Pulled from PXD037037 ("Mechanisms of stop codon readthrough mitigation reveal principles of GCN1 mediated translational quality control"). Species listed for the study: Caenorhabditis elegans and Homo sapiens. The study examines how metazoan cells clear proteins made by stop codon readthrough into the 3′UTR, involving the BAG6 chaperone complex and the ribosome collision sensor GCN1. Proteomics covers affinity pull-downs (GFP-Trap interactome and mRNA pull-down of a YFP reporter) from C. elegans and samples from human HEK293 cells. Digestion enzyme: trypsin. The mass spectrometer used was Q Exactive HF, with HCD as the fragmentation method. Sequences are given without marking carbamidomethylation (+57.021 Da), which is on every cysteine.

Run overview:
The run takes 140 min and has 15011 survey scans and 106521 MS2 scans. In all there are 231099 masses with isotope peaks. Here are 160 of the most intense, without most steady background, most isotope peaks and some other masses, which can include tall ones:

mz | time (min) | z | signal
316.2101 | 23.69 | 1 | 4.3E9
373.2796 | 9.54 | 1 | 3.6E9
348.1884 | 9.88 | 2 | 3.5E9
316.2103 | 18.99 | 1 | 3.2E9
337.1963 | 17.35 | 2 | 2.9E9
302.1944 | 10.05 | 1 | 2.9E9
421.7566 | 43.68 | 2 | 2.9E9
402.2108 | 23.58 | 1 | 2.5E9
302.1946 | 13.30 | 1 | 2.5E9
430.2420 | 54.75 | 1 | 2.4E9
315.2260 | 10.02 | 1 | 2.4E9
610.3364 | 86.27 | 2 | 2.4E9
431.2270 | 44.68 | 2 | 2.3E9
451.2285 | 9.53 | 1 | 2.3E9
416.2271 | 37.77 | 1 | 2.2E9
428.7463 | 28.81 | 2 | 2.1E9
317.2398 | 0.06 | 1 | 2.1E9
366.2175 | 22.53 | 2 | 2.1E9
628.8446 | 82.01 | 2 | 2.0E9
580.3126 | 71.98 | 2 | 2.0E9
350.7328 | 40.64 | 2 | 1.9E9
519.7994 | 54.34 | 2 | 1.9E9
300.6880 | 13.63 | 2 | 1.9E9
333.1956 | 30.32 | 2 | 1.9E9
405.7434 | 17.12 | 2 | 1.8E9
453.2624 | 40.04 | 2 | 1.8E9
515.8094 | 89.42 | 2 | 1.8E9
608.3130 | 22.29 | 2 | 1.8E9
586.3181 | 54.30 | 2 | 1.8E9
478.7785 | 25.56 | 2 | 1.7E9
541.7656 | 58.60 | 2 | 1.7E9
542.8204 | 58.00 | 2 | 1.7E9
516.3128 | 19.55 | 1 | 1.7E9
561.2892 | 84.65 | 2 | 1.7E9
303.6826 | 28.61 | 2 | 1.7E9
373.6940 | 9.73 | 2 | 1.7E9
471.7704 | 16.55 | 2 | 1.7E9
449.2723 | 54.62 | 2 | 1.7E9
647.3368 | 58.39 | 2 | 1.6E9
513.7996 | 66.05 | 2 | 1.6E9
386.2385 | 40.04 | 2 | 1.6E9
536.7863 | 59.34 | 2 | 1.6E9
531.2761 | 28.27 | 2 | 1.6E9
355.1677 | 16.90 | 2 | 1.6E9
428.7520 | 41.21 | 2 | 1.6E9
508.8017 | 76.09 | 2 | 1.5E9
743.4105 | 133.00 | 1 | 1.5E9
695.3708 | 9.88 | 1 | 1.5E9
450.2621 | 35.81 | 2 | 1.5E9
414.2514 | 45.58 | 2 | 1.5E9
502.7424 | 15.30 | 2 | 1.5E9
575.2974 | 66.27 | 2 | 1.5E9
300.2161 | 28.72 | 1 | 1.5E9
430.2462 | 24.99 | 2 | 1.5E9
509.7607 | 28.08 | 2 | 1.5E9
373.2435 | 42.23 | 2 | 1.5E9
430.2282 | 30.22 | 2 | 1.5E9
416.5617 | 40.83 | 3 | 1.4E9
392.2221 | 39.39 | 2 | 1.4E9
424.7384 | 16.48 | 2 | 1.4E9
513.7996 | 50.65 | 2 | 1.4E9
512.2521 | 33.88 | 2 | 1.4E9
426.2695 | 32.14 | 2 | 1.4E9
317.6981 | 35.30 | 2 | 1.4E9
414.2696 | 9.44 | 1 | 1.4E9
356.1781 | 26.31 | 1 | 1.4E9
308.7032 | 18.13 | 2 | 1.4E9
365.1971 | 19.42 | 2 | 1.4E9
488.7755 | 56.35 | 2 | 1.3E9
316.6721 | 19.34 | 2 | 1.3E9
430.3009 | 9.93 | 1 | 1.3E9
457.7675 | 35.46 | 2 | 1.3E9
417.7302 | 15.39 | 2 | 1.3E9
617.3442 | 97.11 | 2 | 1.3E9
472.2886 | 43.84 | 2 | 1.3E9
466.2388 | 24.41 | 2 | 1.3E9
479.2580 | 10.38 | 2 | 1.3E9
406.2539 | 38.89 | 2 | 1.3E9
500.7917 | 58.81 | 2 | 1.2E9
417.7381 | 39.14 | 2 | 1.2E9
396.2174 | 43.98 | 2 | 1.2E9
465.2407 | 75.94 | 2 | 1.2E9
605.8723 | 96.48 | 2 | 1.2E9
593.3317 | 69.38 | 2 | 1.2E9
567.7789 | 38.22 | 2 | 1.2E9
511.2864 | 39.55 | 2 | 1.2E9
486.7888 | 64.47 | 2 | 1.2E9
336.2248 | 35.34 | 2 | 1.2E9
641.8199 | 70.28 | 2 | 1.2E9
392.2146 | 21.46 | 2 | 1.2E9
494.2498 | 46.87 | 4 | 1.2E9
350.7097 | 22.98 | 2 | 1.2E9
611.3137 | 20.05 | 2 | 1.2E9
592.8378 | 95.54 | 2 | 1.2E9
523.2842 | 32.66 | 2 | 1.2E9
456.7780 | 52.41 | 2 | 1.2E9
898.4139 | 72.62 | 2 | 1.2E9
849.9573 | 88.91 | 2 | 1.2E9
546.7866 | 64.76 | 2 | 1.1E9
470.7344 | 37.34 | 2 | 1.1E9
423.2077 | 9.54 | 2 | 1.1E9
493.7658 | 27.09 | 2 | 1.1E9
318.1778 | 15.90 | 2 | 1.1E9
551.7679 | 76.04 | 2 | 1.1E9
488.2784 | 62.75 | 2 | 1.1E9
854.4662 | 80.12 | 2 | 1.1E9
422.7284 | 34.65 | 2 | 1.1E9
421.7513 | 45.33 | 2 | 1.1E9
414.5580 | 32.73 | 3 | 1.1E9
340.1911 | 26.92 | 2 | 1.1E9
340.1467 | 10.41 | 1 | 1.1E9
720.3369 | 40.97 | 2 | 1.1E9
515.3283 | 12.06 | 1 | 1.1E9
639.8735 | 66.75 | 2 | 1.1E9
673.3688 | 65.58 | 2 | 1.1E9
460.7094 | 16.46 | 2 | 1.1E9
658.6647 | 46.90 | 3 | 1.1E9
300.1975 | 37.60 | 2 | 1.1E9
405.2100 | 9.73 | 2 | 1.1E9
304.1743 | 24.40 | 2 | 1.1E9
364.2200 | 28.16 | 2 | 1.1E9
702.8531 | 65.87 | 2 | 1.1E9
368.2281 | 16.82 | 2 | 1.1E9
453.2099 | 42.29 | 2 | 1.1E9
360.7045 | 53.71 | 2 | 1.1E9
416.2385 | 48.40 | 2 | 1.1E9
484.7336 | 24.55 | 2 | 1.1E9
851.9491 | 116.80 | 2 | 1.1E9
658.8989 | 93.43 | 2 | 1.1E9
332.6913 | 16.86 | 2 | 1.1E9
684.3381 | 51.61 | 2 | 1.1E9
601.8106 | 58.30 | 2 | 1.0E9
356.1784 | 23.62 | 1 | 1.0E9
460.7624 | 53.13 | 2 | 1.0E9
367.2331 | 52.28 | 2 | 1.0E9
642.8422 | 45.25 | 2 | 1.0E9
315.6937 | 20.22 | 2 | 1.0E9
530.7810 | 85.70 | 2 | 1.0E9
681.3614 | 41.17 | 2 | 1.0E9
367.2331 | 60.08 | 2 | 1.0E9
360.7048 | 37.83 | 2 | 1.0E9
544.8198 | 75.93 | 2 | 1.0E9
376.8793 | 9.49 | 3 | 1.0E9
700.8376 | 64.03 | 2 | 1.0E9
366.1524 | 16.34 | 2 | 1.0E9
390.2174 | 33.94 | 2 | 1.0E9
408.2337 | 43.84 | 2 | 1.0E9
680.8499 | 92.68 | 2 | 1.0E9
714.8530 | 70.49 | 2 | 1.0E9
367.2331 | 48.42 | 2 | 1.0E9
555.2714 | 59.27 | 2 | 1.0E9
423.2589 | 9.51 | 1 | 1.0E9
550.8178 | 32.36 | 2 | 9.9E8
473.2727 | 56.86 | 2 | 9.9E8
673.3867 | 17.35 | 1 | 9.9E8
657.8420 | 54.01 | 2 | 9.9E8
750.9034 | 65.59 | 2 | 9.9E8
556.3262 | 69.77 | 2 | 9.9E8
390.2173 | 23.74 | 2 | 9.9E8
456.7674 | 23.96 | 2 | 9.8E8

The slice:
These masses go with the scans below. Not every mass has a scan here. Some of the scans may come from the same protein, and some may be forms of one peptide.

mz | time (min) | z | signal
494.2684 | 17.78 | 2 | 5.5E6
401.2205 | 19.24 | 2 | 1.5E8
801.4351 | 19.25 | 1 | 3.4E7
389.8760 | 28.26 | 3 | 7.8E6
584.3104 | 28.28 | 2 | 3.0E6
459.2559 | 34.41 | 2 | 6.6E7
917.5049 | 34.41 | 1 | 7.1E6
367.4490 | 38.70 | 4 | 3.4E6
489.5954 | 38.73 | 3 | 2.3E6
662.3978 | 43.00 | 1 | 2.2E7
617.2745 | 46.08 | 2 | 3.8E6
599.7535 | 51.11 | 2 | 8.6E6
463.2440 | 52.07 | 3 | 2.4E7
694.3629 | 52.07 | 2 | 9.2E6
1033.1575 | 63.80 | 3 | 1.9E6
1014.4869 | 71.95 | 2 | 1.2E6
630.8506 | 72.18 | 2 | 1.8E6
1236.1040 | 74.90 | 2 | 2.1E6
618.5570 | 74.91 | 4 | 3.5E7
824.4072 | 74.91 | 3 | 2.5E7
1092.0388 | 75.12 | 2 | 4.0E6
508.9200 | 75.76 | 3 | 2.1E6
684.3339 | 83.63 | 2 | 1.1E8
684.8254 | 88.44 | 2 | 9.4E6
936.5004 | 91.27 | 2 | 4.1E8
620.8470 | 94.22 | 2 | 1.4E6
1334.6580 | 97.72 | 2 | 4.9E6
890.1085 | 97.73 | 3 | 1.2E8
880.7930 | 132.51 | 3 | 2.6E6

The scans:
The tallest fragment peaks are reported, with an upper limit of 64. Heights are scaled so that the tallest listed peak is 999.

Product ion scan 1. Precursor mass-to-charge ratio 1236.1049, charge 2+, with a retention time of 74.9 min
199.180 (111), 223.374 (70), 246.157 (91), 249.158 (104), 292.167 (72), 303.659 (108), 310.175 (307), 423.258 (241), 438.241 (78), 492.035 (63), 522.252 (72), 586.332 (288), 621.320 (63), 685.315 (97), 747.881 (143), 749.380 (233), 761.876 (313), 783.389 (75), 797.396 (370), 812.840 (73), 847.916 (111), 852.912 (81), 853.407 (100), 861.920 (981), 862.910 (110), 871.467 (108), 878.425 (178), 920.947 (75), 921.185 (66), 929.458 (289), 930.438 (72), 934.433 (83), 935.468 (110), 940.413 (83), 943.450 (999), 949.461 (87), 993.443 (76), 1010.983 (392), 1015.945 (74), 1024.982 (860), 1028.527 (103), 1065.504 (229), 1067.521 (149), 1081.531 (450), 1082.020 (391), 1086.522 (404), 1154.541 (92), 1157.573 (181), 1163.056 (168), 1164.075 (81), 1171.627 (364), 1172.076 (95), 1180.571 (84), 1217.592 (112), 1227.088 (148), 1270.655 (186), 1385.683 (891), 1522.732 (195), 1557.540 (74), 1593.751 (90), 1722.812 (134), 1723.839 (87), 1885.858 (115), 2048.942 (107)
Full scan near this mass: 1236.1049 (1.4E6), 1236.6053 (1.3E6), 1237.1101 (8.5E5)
Potential peptides:
- LIDNISSREEIDHAEYYLYK (near certain, 99%)
Marked peaks:
199.180	a2
310.175	y2
423.258	y3
438.241	b4-H2O
586.332	y4
749.380	y5
761.876	b13(2+)
797.396	b14(2+)
852.912	b15-H2O(2+)
853.407	b15-NH3(2+)
861.920	b15(2+)
878.425	y6
934.433	b16-H2O(2+)
943.450	b16(2+)
949.461	y7
1024.982	b17(2+)
1028.527	b9
1065.504	y17(2+)
1081.531	b18(2+)
1086.522	y8
1154.541	b19-NH3(2+)
1157.573	b10
1163.056	b19(2+)
1227.088	precursor-H2O(2+)
1270.655	b11
1385.683	b12
1522.732	b13
1722.812	b15
1885.858	b16
2048.942	b17

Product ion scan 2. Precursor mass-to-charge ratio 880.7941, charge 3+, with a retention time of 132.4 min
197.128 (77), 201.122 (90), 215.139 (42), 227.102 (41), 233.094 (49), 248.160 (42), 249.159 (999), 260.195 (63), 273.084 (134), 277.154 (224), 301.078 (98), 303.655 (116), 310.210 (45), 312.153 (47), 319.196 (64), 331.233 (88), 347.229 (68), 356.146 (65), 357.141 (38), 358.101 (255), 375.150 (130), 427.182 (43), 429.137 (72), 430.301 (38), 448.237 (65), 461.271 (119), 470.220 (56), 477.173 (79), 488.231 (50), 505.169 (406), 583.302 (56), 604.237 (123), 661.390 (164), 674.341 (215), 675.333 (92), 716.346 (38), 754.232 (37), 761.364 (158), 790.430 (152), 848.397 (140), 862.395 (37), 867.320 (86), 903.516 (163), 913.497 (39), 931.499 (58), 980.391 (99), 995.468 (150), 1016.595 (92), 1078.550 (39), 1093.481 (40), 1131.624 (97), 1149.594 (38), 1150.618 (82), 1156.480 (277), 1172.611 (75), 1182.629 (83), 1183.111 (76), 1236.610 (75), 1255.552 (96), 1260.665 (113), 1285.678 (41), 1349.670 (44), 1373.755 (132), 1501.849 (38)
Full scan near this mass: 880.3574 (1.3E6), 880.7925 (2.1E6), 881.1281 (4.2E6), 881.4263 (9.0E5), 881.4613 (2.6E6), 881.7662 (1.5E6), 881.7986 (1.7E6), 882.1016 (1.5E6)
Potential peptides:
- YITGTDILDM[+15.9949]KLEDILESINSIK (near certain, 99%)
Marked peaks:
249.159	a2
260.195	y2
277.154	b2
347.229	y3
375.150	internal TGTD
461.271	y4
661.390	y6
790.430	y7
903.516	y8
1016.595	y9
1131.624	y10
1150.618	y21-CH4SO(2+)
1182.629	y21(2+)
1260.665	y11
1373.755	y12
1501.849	y13

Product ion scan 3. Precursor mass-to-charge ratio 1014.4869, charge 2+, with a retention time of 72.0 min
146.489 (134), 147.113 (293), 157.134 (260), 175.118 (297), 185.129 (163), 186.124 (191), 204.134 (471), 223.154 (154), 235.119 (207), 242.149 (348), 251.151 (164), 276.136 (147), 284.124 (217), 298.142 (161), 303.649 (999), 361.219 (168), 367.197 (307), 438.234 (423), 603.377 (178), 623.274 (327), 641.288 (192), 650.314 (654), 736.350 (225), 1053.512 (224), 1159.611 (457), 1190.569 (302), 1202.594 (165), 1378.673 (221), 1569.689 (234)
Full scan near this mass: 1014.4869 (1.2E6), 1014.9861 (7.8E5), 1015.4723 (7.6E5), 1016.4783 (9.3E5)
Potential peptides:
- ALGFASYGAHGAQFPDAYGK (very likely, 90%)
Marked peaks:
147.113	y1
157.134	a2
185.129	b2
186.124	y2-H2O
204.134	y2
242.149	b3
276.136	internal QF
284.124	internal PDA
367.197	y3
438.234	y4
650.314	y6
1053.512	y10
1190.569	y11
1378.673	b14

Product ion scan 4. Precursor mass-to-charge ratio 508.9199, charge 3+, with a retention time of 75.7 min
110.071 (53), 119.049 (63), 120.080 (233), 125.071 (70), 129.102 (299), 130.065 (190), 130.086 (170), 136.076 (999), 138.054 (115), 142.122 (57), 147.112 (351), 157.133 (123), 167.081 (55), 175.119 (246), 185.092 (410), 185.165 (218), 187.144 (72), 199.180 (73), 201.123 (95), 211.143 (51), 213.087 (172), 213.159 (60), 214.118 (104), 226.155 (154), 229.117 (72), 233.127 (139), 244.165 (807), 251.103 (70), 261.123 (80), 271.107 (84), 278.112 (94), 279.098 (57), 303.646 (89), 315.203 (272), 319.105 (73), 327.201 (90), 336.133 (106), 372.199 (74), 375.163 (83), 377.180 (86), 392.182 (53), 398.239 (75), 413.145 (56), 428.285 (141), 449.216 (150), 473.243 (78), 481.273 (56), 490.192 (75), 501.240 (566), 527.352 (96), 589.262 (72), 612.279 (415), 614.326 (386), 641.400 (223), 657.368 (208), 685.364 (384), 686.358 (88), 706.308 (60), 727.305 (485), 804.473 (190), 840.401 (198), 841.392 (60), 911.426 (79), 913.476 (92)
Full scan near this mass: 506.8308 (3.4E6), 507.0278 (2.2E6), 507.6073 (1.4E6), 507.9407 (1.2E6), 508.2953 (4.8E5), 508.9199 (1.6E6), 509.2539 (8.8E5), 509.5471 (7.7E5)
Potential peptides: unassigned

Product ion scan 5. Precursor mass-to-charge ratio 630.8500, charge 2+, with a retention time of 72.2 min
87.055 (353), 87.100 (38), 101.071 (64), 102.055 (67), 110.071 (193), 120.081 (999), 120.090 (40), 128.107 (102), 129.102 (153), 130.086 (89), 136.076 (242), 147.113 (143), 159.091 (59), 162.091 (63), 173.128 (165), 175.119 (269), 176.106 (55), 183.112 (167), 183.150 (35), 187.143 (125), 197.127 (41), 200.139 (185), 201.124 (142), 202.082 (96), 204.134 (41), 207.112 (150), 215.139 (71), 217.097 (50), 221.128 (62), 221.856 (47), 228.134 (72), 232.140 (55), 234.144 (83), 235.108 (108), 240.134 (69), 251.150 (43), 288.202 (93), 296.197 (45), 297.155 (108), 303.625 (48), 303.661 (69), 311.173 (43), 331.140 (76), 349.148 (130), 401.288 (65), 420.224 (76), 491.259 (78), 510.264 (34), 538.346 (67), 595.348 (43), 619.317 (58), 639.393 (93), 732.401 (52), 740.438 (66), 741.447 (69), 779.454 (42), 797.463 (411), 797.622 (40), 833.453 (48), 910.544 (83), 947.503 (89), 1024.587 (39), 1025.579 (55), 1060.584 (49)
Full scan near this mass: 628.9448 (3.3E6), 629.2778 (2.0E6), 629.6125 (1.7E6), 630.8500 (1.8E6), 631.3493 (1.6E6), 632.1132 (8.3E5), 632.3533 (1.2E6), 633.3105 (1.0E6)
Potential peptides:
- VTLNTLQAWSK (near certain, 99%)
Marked peaks:
87.055	imm N
101.071	imm Q
129.102	y1-H2O
130.086	y1-NH3
147.113	y1
159.091	imm W
173.128	a2
183.112	b2-H2O
201.124	b2
234.144	y2
296.197	b3-H2O
420.224	y3
491.259	y4
619.317	y5
732.401	y6
833.453	y7
947.503	y8
1060.584	y9

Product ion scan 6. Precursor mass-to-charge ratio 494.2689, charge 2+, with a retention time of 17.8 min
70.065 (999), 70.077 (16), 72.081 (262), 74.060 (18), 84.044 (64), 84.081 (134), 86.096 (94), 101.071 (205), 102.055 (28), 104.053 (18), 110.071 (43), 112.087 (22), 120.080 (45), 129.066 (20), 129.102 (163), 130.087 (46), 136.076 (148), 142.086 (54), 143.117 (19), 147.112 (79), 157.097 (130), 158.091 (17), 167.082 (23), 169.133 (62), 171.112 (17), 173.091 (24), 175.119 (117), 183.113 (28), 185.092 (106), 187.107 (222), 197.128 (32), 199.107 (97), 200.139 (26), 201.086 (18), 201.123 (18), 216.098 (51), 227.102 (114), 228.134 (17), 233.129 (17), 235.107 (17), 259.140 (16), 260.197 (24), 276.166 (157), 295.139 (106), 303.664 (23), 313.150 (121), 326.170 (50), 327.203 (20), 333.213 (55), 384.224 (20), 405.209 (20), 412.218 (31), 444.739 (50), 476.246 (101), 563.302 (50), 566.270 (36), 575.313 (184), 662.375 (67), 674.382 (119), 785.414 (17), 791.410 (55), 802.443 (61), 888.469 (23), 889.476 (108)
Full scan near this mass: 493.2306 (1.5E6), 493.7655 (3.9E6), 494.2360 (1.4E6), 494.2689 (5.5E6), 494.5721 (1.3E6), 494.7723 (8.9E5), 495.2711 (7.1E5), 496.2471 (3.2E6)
Potential peptides:
- PSQVVAETR selected as M+1 (very likely, 90%)
Marked peaks:
70.065	imm P
72.081	imm V
74.060	imm T
84.044	imm E-H2O
101.071	imm Q
102.055	imm E
112.087	imm R-NH3
143.117	internal VA-CO
157.097	a2
158.091	y1-NH3
167.082	b2-H2O
171.112	internal VA
173.091	internal AE-CO
175.119	y1
185.092	b2
200.139	internal QV-CO
201.086	internal AE
216.098	internal SQ
228.134	internal QV
259.140	y2-NH3
276.166	y2
295.139	b3-H2O
313.150	b3
327.203	internal QVV
384.224	a4
405.209	y3
412.218	b4
476.246	y4
575.313	y5
674.382	y6
785.414	y7-NH3
802.443	y7
889.476	y8

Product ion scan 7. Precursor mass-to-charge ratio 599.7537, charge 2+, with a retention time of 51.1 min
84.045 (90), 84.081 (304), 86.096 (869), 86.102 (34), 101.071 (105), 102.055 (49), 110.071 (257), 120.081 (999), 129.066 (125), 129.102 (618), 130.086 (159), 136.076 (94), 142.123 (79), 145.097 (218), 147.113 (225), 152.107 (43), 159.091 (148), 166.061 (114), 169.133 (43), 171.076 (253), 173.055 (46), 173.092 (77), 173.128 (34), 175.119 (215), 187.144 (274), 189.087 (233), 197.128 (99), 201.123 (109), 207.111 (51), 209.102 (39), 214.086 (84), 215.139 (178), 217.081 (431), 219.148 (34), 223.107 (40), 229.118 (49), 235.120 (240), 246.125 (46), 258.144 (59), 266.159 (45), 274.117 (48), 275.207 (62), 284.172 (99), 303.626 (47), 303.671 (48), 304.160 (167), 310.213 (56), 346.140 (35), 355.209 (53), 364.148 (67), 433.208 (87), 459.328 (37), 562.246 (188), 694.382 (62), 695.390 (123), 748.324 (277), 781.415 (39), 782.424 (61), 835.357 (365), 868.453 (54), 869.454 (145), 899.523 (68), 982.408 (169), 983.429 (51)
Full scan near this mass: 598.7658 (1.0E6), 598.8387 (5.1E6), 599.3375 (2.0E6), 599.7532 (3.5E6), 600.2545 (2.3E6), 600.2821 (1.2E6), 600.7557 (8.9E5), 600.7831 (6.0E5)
Potential peptides:
- TDFSWEEER (near certain, 99%)
Marked peaks:
84.045	imm E-H2O
102.055	imm E
120.081	imm F
159.091	imm W
175.119	y1
189.087	a2
217.081	b2
304.160	y2
346.140	b3-H2O
364.148	b3
433.208	y3
562.246	y4
748.324	y5
835.357	y6
Looks chimeric with: LTISSPLEAHK [z=2] - y1 147.113, b2 215.139, y2 284.172, y3 355.209, y6 694.382, y7 781.415, y8 868.453

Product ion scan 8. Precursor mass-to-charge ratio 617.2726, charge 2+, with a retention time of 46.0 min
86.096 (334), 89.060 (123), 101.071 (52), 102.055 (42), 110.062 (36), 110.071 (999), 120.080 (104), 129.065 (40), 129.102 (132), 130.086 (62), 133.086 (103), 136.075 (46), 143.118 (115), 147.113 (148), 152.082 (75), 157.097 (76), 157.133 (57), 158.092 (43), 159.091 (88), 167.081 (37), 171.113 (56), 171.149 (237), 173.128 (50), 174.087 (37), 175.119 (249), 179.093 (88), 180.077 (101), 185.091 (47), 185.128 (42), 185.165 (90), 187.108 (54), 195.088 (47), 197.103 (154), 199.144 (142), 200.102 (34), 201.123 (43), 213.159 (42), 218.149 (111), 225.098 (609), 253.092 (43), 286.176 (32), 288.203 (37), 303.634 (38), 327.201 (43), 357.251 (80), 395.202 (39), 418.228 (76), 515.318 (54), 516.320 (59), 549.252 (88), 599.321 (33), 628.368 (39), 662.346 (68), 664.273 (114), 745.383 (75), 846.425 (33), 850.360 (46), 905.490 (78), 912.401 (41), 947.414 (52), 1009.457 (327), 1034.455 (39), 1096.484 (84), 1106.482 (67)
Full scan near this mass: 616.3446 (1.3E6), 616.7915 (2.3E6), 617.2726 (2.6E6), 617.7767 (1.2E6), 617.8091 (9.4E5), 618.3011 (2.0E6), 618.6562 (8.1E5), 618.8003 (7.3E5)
Potential peptides:
- HSPN[+0.9840]CWYLR (very likely, 90%)
Marked peaks:
86.096	imm L/I
110.071	imm H
136.075	imm Y
157.097	internal SP-CO
158.092	y1-NH3
159.091	imm W
167.081	internal SP-H2O
175.119	y1
185.091	internal SP
197.103	a2
225.098	b2
288.203	y2
912.401	y6
1009.457	y7
1096.484	y8

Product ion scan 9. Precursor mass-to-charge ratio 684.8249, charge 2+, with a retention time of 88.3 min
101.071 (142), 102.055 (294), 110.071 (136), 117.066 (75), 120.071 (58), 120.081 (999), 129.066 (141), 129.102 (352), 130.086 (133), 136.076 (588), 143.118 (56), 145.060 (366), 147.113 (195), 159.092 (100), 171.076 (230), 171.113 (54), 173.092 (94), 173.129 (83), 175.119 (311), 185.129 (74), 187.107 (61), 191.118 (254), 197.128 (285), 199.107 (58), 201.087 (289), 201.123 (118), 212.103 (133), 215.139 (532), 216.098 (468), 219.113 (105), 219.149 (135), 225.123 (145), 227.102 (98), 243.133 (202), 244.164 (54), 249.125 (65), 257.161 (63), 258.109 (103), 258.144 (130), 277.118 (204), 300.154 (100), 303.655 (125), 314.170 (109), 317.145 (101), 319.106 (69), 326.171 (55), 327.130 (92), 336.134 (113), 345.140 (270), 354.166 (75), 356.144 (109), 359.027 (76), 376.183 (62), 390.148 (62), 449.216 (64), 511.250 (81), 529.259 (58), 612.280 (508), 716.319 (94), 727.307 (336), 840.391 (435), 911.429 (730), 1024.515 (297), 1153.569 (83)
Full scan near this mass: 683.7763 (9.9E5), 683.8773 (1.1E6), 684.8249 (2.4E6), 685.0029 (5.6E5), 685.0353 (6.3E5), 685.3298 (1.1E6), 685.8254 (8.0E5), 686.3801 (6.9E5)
Potential peptides: unassigned

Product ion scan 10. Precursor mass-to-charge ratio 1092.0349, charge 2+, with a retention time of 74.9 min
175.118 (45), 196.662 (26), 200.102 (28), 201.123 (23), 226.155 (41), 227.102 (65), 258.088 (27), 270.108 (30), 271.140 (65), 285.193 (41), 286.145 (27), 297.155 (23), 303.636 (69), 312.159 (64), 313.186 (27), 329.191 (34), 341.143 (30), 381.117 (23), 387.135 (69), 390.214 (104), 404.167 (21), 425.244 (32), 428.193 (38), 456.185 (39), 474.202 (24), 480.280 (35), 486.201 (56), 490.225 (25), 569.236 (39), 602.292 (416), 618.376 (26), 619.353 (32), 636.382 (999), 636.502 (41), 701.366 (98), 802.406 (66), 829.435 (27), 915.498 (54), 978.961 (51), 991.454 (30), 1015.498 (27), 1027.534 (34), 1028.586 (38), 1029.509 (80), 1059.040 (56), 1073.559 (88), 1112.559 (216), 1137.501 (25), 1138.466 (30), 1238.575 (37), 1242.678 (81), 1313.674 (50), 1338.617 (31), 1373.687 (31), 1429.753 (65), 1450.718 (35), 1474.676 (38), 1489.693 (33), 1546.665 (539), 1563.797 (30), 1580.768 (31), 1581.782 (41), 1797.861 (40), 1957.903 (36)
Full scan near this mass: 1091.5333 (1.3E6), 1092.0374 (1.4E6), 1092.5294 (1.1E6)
Potential peptides:
- PKPENQDESELLTVPDGWK selected as M+1 (very likely, 90%)
Marked peaks:
226.155	b2
270.108	internal PDG
341.143	internal PEN
390.214	y3
456.185	internal PDGW
569.236	b10-NH3(2+)
602.292	y5
701.366	y6
802.406	y7
915.498	y8
978.961	y17(2+)
1028.586	y9
1373.687	y12
1580.768	b14
1581.782	b14 iso1

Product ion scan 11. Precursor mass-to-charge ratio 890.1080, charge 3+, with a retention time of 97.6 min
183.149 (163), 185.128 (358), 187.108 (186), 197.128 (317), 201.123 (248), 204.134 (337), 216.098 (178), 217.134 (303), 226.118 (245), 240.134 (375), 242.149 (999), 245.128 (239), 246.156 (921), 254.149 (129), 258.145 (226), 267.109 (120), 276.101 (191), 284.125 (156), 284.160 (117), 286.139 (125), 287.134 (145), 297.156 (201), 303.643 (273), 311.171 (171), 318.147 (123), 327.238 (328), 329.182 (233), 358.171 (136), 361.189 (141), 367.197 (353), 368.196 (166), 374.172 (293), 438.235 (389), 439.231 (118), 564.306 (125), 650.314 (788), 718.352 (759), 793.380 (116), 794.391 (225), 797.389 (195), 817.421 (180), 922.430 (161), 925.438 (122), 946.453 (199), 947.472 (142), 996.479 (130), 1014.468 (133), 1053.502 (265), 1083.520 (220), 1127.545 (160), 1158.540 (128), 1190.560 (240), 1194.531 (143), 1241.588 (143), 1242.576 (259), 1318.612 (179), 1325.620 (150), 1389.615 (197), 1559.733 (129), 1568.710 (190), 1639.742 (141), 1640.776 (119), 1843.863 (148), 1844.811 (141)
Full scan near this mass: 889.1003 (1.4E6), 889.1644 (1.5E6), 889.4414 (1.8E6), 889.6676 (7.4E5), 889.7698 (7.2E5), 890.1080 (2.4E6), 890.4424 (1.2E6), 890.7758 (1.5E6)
Against scan 3, this peptide measures about 640.34 Da heavier. Shared peaks include that scan's y2, y3, y4, y6, y10 and y11.
Potential peptides:
- LGALSGAAALGFASYGAHGAQFPDAYGK (near certain, 98%)
Marked peaks:
187.108	y2-NH3
204.134	y2
216.098	internal SGA
240.134	internal LSG-H2O
242.149	b3
258.145	internal LSG
284.125	internal PDA
287.134	internal SGAA
329.182	internal GALS
367.197	y3
438.235	y4
650.314	y6
797.389	y7
922.430	y18(2+)
925.438	y8
996.479	y9
1053.502	y10
1190.560	y11
1318.612	y13
1568.710	y15
1639.742	y16
1843.863	y18

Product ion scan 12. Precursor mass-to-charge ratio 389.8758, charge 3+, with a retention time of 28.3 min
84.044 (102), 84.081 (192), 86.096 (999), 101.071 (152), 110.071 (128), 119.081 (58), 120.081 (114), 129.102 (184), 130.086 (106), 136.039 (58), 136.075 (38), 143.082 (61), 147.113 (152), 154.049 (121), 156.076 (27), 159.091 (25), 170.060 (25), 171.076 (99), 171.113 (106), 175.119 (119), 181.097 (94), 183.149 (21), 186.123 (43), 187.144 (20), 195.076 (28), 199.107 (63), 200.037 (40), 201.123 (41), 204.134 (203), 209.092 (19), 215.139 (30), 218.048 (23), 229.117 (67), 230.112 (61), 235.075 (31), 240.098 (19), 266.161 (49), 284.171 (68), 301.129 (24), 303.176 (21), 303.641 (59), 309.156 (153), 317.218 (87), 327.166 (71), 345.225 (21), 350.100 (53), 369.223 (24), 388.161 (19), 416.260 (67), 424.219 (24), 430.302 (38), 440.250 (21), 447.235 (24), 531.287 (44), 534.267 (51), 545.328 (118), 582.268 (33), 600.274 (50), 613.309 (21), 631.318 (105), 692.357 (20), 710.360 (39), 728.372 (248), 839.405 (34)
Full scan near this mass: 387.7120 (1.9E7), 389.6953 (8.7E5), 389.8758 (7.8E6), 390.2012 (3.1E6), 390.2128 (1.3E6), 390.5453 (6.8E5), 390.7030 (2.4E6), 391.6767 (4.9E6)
Potential peptides:
- IPTQPPSYHK (near certain, 99%)
Marked peaks:
84.044	imm Q-NH3
84.081	imm K-NH3
86.096	imm L/I
101.071	imm Q
110.071	imm H
129.102	y1-H2O
130.086	y1-NH3
136.075	imm Y
147.113	y1
183.149	a2
266.161	y2-H2O
284.171	y2
309.156	internal PTQ-H2O
327.166	internal PTQ
388.161	internal SYH
424.219	internal PTQP
440.250	b4
447.235	y3
534.267	y4
582.268	internal PPSYH
613.309	y5-H2O
631.318	y5
710.360	y6-H2O
728.372	y6
839.405	y7-NH3

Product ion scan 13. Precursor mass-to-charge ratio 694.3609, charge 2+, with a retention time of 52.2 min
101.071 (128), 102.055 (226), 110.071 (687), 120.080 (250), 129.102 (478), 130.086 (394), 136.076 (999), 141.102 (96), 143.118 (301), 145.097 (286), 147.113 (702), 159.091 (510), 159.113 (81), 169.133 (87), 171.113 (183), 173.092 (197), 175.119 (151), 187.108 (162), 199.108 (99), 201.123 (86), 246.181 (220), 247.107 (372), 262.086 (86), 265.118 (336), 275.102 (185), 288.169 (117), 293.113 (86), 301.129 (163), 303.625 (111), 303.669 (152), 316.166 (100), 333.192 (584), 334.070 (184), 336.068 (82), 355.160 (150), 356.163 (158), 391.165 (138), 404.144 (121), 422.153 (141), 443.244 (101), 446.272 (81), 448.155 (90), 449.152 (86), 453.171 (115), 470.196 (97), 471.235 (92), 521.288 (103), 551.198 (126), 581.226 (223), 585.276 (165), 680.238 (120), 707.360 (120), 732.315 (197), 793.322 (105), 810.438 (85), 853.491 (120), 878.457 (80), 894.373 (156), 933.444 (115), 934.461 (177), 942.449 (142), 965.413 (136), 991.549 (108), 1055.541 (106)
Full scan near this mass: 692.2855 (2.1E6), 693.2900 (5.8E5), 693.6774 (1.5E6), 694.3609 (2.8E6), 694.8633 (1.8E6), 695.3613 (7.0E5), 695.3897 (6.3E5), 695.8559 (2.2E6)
Potential peptides:
- AVYHNM[+15.9949]PLIWK (near certain, 99%)
Marked peaks:
110.071	imm H
129.102	y1-H2O
130.086	y1-NH3
136.076	imm Y
143.118	a2
147.113	y1
159.091	imm W
171.113	b2
262.086	internal NM[+15.9949]
301.129	internal YH
316.166	b3-H2O
333.192	y2
446.272	y3
471.235	b4
585.276	b5
732.315	b6
853.491	y7-CH4SO
878.457	b8-CH4SO
942.449	b8
1055.541	b9

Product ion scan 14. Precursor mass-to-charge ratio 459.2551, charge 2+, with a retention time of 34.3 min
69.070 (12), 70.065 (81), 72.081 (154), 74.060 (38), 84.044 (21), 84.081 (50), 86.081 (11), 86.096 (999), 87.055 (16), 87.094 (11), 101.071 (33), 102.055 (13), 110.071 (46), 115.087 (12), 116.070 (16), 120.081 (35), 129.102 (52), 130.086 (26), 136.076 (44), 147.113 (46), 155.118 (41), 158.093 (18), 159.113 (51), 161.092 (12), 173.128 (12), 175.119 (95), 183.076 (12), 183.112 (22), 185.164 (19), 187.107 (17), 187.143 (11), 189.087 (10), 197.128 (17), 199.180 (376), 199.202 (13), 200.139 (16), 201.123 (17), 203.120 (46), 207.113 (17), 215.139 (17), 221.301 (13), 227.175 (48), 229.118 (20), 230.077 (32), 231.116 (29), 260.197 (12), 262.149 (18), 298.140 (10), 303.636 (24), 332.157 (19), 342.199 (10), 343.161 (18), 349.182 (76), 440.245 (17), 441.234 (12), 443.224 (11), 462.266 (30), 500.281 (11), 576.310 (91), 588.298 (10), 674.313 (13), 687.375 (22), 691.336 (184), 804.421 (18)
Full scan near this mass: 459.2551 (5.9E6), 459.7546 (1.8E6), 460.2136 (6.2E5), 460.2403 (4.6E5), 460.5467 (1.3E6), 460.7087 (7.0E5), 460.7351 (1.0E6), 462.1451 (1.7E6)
Potential peptides:
- LIDNISSR (near certain, 99%)
Marked peaks:
86.096	imm L/I
87.055	imm N
158.093	y1-NH3
173.128	internal IS-CO
175.119	y1
183.112	internal IS-H2O
199.180	a2
201.123	internal IS
227.175	b2
229.118	internal ID
230.077	internal DN
262.149	y2
332.157	y3-NH3
342.199	b3
343.161	internal IDN
349.182	y3
462.266	y4
576.310	y5
674.313	y6-NH3
691.336	y6
804.421	y7

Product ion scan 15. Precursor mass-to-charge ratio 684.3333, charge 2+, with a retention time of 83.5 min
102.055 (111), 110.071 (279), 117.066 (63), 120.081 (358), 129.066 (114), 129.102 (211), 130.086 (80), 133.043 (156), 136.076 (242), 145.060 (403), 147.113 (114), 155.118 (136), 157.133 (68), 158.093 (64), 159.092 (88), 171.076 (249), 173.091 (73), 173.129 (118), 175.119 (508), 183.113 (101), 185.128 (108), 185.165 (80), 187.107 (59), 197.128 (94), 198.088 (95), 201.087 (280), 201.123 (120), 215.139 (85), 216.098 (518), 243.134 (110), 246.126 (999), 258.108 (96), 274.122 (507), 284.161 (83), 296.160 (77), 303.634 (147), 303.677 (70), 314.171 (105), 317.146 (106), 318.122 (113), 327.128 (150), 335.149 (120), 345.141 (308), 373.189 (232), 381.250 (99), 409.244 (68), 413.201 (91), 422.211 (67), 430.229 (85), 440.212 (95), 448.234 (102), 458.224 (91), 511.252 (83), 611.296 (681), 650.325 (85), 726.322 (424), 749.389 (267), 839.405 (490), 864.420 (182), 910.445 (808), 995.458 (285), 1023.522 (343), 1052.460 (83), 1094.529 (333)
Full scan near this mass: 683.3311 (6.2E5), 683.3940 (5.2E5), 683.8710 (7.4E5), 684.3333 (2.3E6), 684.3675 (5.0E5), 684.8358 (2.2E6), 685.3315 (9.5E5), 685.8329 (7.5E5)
Potential peptides:
- SGAELALDYLCR (near certain, 99%)
Marked peaks:
102.055	imm E
117.066	a2
129.066	internal GA
133.043	imm C(cam)
136.076	imm Y
145.060	b2
157.133	internal LA-CO
158.093	y1-NH3
173.091	internal AE-CO
175.119	y1
185.128	internal LA
198.088	b3-H2O
201.087	internal AE
215.139	internal EL-CO
216.098	b3
243.134	internal EL
246.126	internal LC-CO
258.108	internal GAE
274.122	internal LC
296.160	internal AEL-H2O
314.171	internal AEL
317.146	a4
318.122	y2-NH3
327.128	b4-H2O
335.149	y2
345.141	b4
430.229	a5
440.212	b5-H2O
448.234	y3
458.224	b5
511.252	b6-H2O
611.296	y4
726.322	y5
839.405	y6
910.445	y7
1023.522	y8

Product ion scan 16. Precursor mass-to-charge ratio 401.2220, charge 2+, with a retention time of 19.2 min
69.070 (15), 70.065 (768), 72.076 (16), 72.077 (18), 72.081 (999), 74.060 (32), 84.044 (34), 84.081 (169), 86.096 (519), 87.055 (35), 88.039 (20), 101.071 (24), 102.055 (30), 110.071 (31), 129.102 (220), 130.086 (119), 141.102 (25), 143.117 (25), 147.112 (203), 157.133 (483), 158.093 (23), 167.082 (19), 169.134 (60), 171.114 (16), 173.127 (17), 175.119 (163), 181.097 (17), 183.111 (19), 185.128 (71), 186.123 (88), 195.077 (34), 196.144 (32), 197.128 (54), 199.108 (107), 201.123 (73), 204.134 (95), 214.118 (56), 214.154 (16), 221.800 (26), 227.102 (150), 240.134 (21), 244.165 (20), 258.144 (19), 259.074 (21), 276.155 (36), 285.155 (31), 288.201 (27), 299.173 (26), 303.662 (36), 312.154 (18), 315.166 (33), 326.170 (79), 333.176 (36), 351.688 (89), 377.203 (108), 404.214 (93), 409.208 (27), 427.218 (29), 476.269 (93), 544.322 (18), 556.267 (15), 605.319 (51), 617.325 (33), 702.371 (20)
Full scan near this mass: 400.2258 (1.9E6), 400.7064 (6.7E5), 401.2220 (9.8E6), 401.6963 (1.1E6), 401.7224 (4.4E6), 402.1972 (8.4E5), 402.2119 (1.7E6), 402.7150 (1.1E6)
Potential peptides:
- VPEVTEK (near certain, 99%)
Marked peaks:
70.065	imm P
72.081	imm V
74.060	imm T
84.044	imm E-H2O
84.081	imm K-NH3
102.055	imm E
129.102	y1-H2O
130.086	y1-NH3
147.112	y1
169.134	a2
173.127	internal VT-CO
183.111	internal VT-H2O
197.128	b2
199.108	internal PE-CO
201.123	internal VT
227.102	internal PE
258.144	y2-H2O
276.155	y2
326.170	b3
351.688	y6(2+)
377.203	y3
427.218	internal PEVT
476.269	y4
605.319	y5
702.371	y6

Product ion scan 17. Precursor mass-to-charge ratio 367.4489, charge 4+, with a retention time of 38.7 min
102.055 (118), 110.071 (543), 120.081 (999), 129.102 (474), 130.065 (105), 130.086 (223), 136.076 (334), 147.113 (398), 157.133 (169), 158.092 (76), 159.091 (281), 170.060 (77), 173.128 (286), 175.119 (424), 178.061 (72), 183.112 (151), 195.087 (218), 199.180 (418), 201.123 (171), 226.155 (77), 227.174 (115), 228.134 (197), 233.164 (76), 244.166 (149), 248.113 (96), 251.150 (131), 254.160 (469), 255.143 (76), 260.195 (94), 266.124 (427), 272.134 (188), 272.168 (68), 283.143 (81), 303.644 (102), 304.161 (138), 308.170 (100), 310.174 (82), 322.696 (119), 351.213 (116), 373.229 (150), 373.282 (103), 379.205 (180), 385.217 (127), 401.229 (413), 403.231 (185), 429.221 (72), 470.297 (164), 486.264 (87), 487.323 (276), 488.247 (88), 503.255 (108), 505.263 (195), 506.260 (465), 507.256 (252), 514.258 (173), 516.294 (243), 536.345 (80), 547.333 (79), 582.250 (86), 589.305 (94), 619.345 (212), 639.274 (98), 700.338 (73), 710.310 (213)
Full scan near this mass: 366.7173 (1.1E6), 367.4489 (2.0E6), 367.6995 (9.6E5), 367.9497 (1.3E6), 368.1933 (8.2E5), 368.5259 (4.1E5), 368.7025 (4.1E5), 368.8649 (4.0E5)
Potential peptides:
- LAGHLSEDPRFPK (near certain, 99%)
Marked peaks:
102.055	imm E
110.071	imm H
120.081	imm F
129.102	y1-H2O
130.086	y1-NH3
147.113	y1
157.133	a2
226.155	y2-H2O
244.166	y2
266.124	internal AGH
308.170	internal GHL
322.696	y5(2+)
351.213	a4
379.205	b4
401.229	internal PRF
488.247	y8(2+)
547.333	y4

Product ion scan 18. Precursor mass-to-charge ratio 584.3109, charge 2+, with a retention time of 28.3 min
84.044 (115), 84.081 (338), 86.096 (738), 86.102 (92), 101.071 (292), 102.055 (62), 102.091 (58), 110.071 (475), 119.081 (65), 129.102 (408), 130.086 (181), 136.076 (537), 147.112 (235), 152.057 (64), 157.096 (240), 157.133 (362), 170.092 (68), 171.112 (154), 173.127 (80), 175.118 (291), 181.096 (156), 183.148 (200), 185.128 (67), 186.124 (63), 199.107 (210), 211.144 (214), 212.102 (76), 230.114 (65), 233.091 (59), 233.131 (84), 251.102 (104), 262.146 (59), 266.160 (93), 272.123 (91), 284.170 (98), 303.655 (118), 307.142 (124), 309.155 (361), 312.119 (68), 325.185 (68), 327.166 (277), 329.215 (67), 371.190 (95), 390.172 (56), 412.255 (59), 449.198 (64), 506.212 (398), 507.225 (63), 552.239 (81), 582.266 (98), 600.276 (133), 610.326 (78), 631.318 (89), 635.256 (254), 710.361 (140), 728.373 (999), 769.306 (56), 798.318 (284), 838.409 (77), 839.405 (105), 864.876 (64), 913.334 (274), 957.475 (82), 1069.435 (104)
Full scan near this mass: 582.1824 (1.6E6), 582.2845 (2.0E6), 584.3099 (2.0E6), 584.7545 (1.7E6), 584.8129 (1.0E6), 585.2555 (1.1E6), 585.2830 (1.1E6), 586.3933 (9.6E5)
Same neutral mass as scan 12, at another charge and at about the same time. The peaks in common include that scan's y1, y2, y5 and y6.
Potential peptides:
- IPTQPPSYHK (near certain, 98%)
Marked peaks:
84.044	imm Q-NH3
84.081	imm K-NH3
86.096	imm L/I
101.071	imm Q
110.071	imm H
129.102	y1-H2O
130.086	y1-NH3
136.076	imm Y
147.112	y1
183.148	a2
211.144	b2
266.160	y2-H2O
284.170	y2
309.155	internal PTQ-H2O
327.166	internal PTQ
582.266	internal PPSYH
631.318	y5
710.361	y6-H2O
728.373	y6
838.409	y7-H2O
839.405	y7-NH3
957.475	y8

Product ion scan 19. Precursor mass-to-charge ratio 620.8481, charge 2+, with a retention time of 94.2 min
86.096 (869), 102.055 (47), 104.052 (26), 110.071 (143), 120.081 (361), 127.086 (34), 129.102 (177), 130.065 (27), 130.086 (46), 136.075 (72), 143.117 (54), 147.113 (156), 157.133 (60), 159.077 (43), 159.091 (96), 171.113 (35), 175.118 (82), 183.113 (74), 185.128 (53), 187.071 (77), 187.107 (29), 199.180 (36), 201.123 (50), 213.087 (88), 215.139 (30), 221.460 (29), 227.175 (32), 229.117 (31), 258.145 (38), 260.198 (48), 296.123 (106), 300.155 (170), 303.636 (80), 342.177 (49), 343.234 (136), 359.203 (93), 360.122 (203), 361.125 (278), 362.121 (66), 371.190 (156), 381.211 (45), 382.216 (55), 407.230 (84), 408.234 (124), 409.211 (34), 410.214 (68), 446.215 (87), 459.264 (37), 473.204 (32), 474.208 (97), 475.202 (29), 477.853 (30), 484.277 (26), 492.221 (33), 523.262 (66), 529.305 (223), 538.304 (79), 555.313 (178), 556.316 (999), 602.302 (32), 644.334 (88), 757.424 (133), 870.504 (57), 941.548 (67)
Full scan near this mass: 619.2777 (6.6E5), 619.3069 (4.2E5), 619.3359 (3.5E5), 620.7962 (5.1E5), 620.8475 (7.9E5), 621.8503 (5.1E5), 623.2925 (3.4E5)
Potential peptides:
- DAIAILDGIPSR (near certain, 99%)
Marked peaks:
86.096	imm L/I
159.077	a2
175.118	y1
187.071	b2
300.155	b3
342.177	y3-NH3
359.203	y3
371.190	b4
484.277	b5
529.305	y5
644.334	y6
757.424	y7
870.504	y8
941.548	y9

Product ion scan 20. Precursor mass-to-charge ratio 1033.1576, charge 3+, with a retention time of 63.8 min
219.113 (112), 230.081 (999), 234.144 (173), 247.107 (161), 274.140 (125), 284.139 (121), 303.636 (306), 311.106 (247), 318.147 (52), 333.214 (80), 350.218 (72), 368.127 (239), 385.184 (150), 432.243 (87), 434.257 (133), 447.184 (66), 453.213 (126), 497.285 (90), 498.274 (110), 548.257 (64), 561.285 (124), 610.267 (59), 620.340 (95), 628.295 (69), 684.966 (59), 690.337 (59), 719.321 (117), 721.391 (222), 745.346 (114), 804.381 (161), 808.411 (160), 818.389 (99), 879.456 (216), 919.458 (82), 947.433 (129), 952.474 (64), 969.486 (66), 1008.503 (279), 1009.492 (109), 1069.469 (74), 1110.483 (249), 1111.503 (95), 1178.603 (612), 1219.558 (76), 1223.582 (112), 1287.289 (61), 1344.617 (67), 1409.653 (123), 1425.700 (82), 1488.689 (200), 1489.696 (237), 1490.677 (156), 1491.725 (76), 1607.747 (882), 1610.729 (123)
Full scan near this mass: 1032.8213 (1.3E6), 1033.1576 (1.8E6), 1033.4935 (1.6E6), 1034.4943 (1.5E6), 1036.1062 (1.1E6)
Potential peptides: unidentified

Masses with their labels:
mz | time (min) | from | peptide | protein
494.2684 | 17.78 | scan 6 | PSQVVAETR selected as M+1 | -
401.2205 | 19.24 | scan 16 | VPEVTEK | CHLSN
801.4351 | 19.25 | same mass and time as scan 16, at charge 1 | VPEVTEK | CHLSN
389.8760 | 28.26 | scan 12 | IPTQPPSYHK | GORASP1
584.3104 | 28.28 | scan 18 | IPTQPPSYHK | GORASP1
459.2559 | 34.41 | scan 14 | LIDNISSR | MRPS27
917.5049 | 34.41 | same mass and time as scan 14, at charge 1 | LIDNISSR | MRPS27
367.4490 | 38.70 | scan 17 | LAGHLSEDPRFPK | QSOX2
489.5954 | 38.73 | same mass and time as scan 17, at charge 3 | LAGHLSEDPRFPK | QSOX2
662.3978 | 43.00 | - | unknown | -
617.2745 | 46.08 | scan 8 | HSPN[+0.9840]CWYLR | MRPS27
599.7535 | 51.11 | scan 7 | TDFSWEEER | MRPS27
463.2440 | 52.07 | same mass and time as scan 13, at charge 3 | AVYHNM[+15.9949]PLIWK | MRPS27
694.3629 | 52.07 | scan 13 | AVYHNM[+15.9949]PLIWK | MRPS27
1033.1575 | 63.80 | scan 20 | unknown | -
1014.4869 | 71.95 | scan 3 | ALGFASYGAHGAQFPDAYGK | TMEM256
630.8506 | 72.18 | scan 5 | VTLNTLQAWSK | CHAF1B
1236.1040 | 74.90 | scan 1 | LIDNISSREEIDHAEYYLYK | MRPS27
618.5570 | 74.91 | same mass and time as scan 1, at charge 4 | LIDNISSREEIDHAEYYLYK | MRPS27
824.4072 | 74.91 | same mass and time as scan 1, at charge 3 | LIDNISSREEIDHAEYYLYK | MRPS27
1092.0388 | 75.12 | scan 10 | PKPENQDESELLTVPDGWK selected as M+1 | KRR1
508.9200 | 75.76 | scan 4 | unknown | -
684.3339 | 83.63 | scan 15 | SGAELALDYLCR | CHLSN
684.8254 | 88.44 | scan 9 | unknown | -
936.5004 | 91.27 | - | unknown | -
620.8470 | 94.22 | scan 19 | DAIAILDGIPSR | ANAPC7
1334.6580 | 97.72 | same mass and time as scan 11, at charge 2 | LGALSGAAALGFASYGAHGAQFPDAYGK | TMEM256
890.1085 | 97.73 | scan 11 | LGALSGAAALGFASYGAHGAQFPDAYGK | TMEM256
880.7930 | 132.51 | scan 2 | YITGTDILDM[+15.9949]KLEDILESINSIK | TMED5

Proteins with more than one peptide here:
- Scans 1, 7, 8, 13 and 14: 5 peptides of Small ribosomal subunit protein mS27 (MRPS27, Q92552, Homo sapiens). These scans cover residues 75-94, 97-105, 194-202 and 242-252 of its 414 residues.
- Scans 3 and 11: 2 peptides of Transmembrane protein 256 (TMEM256, Q8N2U0, Homo sapiens). These scans cover residues 11-38 of its 113 residues.
- Scans 15 and 16: 2 peptides of Protein cholesin (CHLSN, Q9BRJ6, Homo sapiens). These scans cover residues 8-14 and 97-108 of its 194 residues.